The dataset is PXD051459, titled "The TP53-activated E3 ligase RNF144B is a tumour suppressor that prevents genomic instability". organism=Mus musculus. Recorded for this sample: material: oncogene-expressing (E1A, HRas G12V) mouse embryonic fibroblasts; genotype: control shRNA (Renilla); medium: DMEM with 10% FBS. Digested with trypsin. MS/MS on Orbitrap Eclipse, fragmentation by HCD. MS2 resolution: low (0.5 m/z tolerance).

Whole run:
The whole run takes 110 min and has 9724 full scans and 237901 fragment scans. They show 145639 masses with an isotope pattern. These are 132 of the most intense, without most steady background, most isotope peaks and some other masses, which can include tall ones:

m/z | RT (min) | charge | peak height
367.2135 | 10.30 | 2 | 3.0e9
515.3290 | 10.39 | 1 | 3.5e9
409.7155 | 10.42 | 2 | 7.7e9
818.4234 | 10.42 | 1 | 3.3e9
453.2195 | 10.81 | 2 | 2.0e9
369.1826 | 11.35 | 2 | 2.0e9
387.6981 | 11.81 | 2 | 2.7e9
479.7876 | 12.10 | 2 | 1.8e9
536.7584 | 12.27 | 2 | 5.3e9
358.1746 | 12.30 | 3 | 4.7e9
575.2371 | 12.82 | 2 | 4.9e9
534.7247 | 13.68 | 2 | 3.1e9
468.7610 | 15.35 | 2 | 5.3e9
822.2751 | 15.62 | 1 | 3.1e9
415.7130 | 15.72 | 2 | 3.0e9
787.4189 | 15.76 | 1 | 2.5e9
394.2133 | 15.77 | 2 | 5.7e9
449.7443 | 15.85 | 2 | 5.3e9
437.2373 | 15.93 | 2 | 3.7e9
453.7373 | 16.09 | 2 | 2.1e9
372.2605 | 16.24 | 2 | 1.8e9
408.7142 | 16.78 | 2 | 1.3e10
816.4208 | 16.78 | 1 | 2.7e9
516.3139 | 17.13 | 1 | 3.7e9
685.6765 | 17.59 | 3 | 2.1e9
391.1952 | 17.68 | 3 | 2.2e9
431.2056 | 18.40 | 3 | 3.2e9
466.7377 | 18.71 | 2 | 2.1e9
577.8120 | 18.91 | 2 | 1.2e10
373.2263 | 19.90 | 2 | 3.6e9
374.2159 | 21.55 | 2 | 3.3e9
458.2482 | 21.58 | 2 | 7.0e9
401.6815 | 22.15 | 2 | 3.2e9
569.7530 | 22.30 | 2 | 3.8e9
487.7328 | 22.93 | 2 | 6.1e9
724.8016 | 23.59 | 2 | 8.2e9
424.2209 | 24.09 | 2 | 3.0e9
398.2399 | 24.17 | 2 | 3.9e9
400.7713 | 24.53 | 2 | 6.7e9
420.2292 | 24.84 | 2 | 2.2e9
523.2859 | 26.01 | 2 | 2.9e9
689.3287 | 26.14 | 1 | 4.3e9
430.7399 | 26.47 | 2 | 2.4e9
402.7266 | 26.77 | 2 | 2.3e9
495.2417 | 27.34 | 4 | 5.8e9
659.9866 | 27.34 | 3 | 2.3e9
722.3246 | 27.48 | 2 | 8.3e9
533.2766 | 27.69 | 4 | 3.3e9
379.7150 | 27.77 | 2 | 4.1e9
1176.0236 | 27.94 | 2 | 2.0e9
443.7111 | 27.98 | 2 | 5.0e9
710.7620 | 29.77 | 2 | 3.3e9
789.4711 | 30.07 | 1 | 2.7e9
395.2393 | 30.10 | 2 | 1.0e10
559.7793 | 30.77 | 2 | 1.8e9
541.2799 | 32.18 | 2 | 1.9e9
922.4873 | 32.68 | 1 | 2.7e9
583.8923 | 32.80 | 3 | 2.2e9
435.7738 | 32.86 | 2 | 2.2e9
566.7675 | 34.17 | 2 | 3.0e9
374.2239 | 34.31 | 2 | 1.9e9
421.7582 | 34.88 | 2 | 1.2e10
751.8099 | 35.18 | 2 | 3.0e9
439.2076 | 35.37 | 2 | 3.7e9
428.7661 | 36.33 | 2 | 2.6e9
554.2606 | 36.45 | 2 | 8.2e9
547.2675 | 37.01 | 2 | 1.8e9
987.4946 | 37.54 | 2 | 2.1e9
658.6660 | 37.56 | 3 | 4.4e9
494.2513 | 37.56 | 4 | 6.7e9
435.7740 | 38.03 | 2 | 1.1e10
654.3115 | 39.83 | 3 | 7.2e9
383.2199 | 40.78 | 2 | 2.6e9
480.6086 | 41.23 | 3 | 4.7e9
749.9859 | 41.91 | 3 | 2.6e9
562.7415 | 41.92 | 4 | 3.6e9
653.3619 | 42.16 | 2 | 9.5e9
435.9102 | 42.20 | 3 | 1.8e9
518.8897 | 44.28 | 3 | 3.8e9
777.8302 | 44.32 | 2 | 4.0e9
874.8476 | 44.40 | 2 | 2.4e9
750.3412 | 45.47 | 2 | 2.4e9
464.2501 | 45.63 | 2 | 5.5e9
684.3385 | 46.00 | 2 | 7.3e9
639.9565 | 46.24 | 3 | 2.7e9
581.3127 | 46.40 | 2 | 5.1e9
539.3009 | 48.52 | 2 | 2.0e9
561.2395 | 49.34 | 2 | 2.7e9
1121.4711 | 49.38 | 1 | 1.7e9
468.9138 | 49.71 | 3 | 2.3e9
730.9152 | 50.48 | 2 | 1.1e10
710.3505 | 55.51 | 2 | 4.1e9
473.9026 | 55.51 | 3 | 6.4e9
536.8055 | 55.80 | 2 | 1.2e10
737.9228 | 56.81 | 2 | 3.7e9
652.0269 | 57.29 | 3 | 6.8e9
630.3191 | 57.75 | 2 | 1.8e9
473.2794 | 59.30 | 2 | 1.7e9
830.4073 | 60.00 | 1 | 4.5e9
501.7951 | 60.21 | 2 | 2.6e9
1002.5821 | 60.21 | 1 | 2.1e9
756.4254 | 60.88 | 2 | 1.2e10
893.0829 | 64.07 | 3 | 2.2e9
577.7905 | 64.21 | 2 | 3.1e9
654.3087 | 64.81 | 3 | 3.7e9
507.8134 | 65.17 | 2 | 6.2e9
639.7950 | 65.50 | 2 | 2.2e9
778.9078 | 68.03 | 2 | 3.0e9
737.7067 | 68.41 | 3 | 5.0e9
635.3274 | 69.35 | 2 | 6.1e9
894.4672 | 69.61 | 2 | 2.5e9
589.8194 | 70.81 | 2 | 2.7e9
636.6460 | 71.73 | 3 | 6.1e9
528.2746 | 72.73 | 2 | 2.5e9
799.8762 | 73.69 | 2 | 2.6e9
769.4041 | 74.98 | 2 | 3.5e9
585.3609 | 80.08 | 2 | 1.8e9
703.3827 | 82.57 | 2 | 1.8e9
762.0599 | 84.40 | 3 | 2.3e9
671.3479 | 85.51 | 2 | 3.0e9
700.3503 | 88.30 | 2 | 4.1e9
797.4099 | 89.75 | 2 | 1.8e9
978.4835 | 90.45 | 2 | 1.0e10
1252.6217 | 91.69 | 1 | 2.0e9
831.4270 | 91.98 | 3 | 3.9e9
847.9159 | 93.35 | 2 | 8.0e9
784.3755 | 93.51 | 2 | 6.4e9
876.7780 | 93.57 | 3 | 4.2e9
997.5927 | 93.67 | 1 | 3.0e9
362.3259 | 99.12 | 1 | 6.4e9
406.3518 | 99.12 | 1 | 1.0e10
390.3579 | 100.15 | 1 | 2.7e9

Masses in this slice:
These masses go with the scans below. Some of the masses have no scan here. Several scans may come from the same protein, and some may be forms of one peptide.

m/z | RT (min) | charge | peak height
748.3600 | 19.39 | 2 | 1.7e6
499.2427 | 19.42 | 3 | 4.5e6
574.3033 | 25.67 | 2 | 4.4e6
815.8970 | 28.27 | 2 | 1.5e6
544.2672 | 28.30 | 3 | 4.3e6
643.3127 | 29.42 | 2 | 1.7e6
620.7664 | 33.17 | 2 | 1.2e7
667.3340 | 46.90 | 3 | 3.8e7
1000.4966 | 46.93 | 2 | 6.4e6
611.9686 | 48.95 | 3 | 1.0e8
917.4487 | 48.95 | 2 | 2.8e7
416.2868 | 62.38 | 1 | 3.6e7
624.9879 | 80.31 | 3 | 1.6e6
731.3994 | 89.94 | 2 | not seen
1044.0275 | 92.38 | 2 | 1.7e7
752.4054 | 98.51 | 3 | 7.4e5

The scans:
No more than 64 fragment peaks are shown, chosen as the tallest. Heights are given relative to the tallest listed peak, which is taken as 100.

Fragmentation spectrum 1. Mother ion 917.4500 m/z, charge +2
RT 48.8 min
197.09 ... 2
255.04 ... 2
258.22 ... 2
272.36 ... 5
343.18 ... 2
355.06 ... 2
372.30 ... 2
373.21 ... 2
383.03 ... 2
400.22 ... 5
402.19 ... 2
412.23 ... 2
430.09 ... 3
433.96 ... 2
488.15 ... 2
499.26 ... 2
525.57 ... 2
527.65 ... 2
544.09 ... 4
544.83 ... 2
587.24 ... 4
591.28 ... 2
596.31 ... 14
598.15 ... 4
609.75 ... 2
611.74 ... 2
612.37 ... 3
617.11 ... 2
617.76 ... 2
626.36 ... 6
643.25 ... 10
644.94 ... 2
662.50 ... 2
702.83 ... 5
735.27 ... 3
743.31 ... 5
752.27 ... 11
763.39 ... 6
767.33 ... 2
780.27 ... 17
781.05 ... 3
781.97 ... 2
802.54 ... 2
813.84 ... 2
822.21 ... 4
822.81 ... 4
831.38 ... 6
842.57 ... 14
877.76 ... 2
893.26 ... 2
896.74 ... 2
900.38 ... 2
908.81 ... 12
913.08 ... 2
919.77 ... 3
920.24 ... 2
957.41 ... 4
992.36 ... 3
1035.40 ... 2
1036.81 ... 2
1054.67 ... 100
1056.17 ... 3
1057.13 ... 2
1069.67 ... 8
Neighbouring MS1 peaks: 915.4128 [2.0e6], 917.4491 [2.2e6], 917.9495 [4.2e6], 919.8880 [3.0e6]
Candidates:
  GDQENVHPDVMLVQPR (99%)
Interpreted peaks:
400.22 y3
430.09 b4
499.26 y4
544.09 b5
596.31 y10^2+
612.37 y5
626.36 b6-NH3
643.25 b6
702.83 y12^2+
743.31 y6
752.27 a7
763.39 b7-NH3
780.27 b7
831.38 y14^2+
842.57 y7
957.41 y8
992.36 b9
1054.67 y9

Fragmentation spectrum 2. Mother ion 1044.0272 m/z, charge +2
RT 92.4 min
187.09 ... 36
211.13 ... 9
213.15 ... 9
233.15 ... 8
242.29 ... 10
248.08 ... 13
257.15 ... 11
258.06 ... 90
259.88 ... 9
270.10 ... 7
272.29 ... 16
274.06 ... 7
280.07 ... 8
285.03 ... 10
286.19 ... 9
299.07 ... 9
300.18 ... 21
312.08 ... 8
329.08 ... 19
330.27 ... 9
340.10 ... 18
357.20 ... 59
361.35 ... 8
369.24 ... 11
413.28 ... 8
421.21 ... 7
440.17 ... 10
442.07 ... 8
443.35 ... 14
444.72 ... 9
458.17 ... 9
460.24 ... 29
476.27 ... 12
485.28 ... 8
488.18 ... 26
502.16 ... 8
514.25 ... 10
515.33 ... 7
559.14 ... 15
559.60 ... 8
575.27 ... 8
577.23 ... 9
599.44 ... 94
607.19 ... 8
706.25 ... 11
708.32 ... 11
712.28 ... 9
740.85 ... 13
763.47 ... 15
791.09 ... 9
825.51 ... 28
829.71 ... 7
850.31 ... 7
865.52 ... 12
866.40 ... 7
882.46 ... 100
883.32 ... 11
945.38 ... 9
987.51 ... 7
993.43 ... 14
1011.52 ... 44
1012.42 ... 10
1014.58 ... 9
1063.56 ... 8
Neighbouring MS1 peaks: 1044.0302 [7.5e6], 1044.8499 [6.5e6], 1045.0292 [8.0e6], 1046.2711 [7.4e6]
Candidates:
  DAAVMAFGSILEGPEPNQLK (99%)
Interpreted peaks:
187.09 b2
242.29 y2-H2O
258.06 b3
329.08 a4
357.20 b4
460.24 a5
485.28 y4-NH3
488.18 b5
502.16 y4
559.14 b6
599.44 y5
706.25 b7
763.47 b8
825.51 y7
850.31 b9
865.52 y8-NH3
866.40 y8-NH3 isotope
882.46 y8
883.32 y8 isotope
945.38 b10-H2O
993.43 y9-H2O
1011.52 y9
1012.42 y9 isotope

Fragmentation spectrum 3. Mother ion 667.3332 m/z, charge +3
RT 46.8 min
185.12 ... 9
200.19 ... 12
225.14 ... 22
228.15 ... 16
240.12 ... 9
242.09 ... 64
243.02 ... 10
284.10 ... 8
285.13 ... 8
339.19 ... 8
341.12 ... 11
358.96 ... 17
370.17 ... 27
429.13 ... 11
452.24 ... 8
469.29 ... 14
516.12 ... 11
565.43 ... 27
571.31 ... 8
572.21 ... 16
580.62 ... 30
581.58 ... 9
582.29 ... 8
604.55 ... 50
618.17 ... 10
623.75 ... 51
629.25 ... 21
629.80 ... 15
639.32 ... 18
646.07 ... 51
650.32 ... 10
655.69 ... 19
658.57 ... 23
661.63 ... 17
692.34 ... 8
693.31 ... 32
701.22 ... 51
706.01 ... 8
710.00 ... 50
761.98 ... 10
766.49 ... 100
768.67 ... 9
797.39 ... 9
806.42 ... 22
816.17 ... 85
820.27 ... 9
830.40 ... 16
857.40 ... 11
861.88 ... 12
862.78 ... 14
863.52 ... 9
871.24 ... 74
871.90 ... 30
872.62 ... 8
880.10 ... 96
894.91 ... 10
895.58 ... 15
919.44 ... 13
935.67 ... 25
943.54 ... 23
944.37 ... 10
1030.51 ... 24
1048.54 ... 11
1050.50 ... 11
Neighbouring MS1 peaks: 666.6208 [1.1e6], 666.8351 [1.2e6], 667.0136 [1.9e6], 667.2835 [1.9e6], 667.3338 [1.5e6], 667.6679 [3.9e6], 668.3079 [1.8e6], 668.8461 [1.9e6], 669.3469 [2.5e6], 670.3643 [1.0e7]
Candidates:
  LQQVLQMESHIQSTSDR (99%)
Interpreted peaks:
225.14 b2-NH3
242.09 b2
370.17 b3
452.24 b4-NH3
469.29 b4
516.12 y9^2+
565.43 y5 or b5-NH3
571.31 y10-H2O^2+
580.62 y10^2+
582.29 b5
629.80 y16^3+
646.07 y11^2+
661.63 parent-H2O^3+
692.34 b6-H2O
693.31 y6
710.00 y12^2+
761.98 b13^2+
766.49 y13^2+
806.42 y7
816.17 y14^2+
880.10 y15^2+
943.54 y8
944.37 y8 isotope
1030.51 y9

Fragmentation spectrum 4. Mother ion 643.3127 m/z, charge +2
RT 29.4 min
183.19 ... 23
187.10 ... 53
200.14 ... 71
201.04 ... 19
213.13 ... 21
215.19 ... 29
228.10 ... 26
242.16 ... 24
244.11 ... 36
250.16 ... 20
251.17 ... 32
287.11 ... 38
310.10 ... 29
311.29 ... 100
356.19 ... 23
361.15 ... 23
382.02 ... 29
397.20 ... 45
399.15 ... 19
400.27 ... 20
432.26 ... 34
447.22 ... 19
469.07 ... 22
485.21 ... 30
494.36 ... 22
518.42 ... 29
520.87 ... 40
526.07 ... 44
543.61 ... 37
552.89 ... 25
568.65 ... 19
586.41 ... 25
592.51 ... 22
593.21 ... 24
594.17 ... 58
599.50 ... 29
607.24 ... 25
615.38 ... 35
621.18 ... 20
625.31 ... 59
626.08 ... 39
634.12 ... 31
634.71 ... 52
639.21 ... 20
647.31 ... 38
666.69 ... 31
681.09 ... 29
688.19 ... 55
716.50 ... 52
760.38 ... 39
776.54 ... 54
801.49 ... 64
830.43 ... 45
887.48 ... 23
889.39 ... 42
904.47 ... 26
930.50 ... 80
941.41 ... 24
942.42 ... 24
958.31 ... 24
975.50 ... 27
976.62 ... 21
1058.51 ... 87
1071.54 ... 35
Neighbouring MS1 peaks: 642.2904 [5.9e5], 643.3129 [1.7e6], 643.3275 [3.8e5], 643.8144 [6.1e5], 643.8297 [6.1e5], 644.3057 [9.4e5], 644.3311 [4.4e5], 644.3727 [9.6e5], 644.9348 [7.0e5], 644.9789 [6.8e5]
Candidates:
  [Gln->pyro-Glu]-QAQAQHLESYK (99%)
Interpreted peaks:
183.19 b2
310.10 y2
397.20 y3
634.12 parent-H2O^2+
639.21 y5
647.31 b6
760.38 b7
776.54 y6
889.39 b8
904.47 y7
975.50 y8
976.62 y8 isotope

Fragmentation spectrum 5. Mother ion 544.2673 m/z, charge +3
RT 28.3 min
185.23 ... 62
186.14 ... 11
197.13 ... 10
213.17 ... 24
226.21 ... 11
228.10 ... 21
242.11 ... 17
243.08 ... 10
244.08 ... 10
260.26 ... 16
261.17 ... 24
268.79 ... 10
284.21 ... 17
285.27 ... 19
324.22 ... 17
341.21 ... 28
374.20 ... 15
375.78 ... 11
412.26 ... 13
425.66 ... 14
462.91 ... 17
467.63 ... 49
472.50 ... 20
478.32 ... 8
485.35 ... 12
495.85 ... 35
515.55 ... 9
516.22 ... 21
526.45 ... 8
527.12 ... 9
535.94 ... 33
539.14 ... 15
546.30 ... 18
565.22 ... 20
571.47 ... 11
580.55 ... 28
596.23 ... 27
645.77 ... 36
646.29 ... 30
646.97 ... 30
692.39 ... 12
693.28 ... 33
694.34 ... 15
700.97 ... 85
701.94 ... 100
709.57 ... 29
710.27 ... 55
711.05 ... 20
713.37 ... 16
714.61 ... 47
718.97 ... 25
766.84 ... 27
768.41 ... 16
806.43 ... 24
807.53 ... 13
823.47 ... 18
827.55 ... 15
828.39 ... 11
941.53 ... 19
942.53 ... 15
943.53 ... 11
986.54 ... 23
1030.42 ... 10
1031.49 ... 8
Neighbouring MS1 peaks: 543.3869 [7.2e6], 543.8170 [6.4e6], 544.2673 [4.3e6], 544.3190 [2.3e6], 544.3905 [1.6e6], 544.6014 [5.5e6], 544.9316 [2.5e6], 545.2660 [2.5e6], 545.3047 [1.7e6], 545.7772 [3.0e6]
Compared with scan 3, this peptide measures about 369.20 Da lighter. The peaks in common include scan 3's y6, y7, y9, y10^2+, y11^2+ and y12^2+. Moved by the same mass: scan 3's b5 to 213.17 (b2 here).
Candidates:
  VLQMESHIQSTSDR (99%)
Interpreted peaks:
185.23 a2
213.17 b2
324.22 b3-NH3
341.21 b3
472.50 y8^2+ or b4
478.32 y4
565.22 y5
580.55 y10^2+
645.77 y11^2+
693.28 y6
694.34 y6 isotope
700.97 y12-H2O^2+
710.27 y12^2+
806.43 y7
807.53 y7 isotope
1030.42 y9
1031.49 y9 isotope

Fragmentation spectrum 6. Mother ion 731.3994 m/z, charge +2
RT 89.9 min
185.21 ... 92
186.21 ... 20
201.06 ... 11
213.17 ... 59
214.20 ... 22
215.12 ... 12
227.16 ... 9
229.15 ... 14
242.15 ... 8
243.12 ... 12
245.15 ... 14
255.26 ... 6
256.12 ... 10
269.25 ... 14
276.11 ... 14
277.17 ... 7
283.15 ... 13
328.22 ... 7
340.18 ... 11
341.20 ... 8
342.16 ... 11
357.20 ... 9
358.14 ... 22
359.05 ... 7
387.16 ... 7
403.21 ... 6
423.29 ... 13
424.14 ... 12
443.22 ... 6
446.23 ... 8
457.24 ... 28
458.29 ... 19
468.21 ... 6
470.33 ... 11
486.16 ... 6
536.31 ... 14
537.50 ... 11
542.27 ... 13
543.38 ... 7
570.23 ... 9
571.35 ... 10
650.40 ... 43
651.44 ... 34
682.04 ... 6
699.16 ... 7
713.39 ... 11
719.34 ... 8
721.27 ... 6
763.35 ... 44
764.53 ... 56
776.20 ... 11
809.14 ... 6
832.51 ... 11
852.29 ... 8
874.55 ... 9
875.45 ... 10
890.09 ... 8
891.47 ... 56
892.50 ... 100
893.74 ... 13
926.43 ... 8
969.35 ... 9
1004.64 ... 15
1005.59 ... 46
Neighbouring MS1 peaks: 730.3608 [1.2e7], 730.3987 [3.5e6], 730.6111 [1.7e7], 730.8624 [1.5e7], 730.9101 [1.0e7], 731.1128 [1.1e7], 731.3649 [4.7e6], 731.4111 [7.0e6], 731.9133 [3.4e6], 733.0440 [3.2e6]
Candidates:
  VLEDIQLN[Deamidated]LFTR (70%)
  VLEDIQ[Deamidated]LNLFTR (30%)
The doubt is over which residue is modified.
Interpreted peaks under the best match:
185.21 a2
213.17 b2
276.11 y2
342.16 b3
423.29 y3
457.24 b4
536.31 y4
542.27 a5
570.23 b5
682.04 y11^2+
764.53 y6
875.45 y7-NH3
892.50 y7
926.43 b8
1005.59 y8

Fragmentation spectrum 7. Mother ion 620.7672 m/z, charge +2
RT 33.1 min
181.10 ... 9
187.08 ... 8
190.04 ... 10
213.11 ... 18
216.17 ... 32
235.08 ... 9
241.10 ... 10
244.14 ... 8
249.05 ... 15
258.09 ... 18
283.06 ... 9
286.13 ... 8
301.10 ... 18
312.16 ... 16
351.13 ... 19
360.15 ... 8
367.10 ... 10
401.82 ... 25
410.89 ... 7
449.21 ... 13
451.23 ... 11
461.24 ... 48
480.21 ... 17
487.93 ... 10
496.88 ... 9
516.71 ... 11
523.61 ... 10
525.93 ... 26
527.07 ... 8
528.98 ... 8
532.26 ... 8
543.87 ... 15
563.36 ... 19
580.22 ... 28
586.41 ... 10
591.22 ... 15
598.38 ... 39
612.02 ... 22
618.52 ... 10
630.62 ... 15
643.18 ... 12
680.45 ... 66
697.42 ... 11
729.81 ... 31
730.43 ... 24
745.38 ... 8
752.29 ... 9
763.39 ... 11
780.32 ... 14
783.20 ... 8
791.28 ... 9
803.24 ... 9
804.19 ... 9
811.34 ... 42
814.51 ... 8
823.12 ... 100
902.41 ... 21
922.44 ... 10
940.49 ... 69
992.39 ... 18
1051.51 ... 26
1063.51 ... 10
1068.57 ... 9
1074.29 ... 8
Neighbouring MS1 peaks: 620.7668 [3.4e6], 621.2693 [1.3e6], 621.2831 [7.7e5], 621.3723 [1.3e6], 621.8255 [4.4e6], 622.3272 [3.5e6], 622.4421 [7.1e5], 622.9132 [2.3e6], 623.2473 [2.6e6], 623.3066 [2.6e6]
Relative to scan 1, this peptide measures about 593.37 Da lighter. Recurring here: scan 1's b6, b7 and b9. Shifted by that mass: that scan's y7 to 249.05 (y2 here), y9 to 461.24 (y4 here).
Candidates:
  GDQENVHPDVM (99%)
Interpreted peaks:
249.05 y2
283.06 b3-H2O
301.10 b3
461.24 y4
580.22 y5-H2O
598.38 y5
612.02 parent-H2O^2+
643.18 b6
697.42 y6
780.32 b7
811.34 y7
922.44 y8-H2O
940.49 y8
992.39 b9
1068.57 y9
1074.29 b10-NH3

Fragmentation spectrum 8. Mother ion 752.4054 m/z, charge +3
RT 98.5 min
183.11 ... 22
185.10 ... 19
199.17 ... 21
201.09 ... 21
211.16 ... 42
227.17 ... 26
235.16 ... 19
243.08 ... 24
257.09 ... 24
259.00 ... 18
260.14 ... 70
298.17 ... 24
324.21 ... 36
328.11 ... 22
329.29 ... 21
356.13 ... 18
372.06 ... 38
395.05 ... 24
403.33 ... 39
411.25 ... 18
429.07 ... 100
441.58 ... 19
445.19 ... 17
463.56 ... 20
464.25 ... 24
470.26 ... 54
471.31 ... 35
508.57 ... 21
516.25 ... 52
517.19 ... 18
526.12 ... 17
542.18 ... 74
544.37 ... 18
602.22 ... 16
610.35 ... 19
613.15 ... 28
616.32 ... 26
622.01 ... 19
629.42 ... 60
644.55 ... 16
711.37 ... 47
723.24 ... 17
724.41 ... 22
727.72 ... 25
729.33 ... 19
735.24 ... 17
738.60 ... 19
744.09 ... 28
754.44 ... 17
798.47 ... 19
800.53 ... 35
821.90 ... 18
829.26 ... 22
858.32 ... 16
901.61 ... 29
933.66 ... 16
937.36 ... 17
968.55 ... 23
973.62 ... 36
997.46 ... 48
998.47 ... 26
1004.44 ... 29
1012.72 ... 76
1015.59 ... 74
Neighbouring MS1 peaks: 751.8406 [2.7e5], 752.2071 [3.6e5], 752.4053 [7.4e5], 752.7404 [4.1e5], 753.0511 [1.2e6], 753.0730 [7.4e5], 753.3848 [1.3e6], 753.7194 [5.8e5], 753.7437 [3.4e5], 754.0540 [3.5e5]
Candidates:
  IC[Carbamidomethyl]ELLPEAAINDVYLAPLLQ (90%)
Interpreted peaks:
243.08 y2-NH3
260.14 y2
470.26 y4
516.25 b4
517.19 b4 isotope
613.15 b11^2+
629.42 b5
997.46 b9

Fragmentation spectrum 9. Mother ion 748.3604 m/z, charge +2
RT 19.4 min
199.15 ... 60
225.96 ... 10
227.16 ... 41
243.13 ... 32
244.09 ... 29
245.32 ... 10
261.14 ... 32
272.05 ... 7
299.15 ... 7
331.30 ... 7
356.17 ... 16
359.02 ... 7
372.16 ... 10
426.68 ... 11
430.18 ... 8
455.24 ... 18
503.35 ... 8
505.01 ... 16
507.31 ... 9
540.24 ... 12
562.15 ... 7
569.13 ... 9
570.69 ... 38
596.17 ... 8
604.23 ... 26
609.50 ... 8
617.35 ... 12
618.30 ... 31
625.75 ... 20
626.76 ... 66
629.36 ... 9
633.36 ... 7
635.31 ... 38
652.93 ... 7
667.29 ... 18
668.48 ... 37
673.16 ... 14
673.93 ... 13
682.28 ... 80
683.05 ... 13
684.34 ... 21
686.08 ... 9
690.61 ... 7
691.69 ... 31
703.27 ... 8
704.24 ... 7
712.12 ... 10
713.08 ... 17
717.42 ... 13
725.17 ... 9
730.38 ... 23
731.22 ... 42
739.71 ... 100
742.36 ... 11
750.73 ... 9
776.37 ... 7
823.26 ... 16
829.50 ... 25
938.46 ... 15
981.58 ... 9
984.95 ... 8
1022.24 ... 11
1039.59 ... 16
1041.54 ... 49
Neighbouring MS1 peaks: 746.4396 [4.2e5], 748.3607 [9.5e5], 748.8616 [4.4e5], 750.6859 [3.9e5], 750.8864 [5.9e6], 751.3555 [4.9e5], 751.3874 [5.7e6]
Candidates:
  LLETTDRPDGHQN (99%)
Interpreted peaks:
199.15 a2
227.16 b2
243.13 y2-H2O
261.14 y2
356.17 b3
455.24 y4
540.24 b5-H2O
570.69 y10^2+
618.30 b11^2+
635.31 y11^2+
667.29 y6
691.69 y12^2+
739.71 parent-H2O^2+
823.26 y7
829.50 b7
938.46 y8
1039.59 y9
1041.54 b9

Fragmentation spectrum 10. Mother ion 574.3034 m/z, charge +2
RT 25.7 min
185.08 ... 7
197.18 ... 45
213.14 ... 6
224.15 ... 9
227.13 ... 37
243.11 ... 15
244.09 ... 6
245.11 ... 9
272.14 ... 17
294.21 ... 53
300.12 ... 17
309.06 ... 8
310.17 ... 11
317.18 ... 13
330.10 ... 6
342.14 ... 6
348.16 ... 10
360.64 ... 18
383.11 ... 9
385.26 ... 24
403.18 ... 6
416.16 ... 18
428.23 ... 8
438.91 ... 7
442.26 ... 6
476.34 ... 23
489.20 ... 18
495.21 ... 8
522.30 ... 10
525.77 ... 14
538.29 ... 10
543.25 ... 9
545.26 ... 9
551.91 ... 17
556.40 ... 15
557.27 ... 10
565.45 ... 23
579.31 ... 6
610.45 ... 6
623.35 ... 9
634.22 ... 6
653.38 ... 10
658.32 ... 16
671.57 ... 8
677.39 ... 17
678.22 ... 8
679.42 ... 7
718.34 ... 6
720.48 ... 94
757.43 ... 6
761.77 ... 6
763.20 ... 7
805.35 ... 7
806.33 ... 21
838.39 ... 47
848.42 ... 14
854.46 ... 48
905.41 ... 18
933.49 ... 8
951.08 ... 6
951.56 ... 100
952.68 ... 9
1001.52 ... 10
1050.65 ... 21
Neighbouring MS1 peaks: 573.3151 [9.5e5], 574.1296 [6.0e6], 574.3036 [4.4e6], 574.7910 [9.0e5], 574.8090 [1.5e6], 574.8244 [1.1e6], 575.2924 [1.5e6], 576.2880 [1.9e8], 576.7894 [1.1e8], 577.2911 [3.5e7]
Candidates:
  PVLGKDEDFK (99%)
Interpreted peaks:
197.18 b2
294.21 y2
310.17 b3
476.34 y8^2+
525.77 y9^2+
538.29 y4
565.45 parent-H2O^2+
610.45 b6
653.38 y5
838.39 y7
854.46 b8
933.49 y8-H2O
951.56 y8
952.68 y8 isotope
1001.52 b9
1050.65 y9

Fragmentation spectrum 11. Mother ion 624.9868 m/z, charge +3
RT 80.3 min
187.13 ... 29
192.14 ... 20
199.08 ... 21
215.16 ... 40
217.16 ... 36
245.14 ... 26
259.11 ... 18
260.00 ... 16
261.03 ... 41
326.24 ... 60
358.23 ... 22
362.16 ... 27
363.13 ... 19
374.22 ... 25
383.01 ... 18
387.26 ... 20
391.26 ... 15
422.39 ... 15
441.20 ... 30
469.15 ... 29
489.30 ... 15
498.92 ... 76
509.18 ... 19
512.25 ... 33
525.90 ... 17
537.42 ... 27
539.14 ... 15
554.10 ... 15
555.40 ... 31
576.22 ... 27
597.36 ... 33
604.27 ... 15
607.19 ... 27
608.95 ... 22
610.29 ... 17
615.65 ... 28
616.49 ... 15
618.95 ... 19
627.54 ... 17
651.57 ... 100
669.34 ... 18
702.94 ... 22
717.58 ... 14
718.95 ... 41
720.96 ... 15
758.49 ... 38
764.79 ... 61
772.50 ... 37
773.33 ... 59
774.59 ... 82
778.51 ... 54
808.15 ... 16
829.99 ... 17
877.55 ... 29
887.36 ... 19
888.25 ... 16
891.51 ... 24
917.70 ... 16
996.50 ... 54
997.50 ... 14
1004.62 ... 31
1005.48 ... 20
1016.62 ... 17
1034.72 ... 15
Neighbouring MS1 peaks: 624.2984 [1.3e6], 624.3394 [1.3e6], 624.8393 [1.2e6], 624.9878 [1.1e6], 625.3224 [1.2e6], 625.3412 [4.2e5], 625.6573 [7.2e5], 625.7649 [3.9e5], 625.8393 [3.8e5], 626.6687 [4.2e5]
Candidates:
  PSFHPLSDDLINYINK (99%)
Interpreted peaks:
261.03 y2
326.24 y5^2+
374.22 y3
383.01 y6^2+
441.20 b8^2+ or a4
469.15 b4
498.92 b9^2+
537.42 y4
555.40 b10^2+
651.57 y5
702.94 y12^2+
877.55 y7
996.50 b9
997.50 b9 isotope

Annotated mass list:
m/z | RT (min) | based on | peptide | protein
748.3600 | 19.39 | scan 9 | LLETTDRPDGHQN | Kpnb1
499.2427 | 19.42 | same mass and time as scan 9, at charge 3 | LLETTDRPDGHQN | Kpnb1
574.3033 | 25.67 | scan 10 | PVLGKDEDFK | Eprs1
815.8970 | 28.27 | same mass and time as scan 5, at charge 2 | VLQMESHIQSTSDR | Kpnb1
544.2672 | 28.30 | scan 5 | VLQMESHIQSTSDR | Kpnb1
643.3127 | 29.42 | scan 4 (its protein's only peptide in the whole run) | [Gln->pyro-Glu]-QAQAQHLESYK | Dtnbp1 (rests on one peptide)
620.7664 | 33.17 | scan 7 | GDQENVHPDVM | Kpnb1
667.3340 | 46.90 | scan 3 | LQQVLQMESHIQSTSDR | Kpnb1
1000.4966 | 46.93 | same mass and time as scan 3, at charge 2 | LQQVLQMESHIQSTSDR | Kpnb1
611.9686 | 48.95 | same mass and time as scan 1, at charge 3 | GDQENVHPDVMLVQPR | Kpnb1
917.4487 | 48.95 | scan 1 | GDQENVHPDVMLVQPR | Kpnb1
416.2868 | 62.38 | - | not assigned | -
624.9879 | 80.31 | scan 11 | PSFHPLSDDLINYINK | Ctsb
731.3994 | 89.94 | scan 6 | VLEDIQLN[Deamidated]LFTR (site uncertain) | Eprs1
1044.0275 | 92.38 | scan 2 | DAAVMAFGSILEGPEPNQLK | Kpnb1
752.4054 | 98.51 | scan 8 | IC[Carbamidomethyl]ELLPEAAINDVYLAPLLQ | Kpnb1

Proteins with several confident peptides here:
- Scans 1, 2, 3, 5, 7, 8 and 9: 7 peptides of Importin subunit beta-1 (Kpnb1, P70168). These scans cover residues 384-403, 435-454, 510-522, 558-574 and 778-793 of its 876 residues.
- Scans 6 and 10: 2 peptides of Bifunctional glutamate/proline--tRNA ligase (Eprs1, Q8CGC7). These scans cover residues 633-642 and 1404-1415 of its 1512 residues.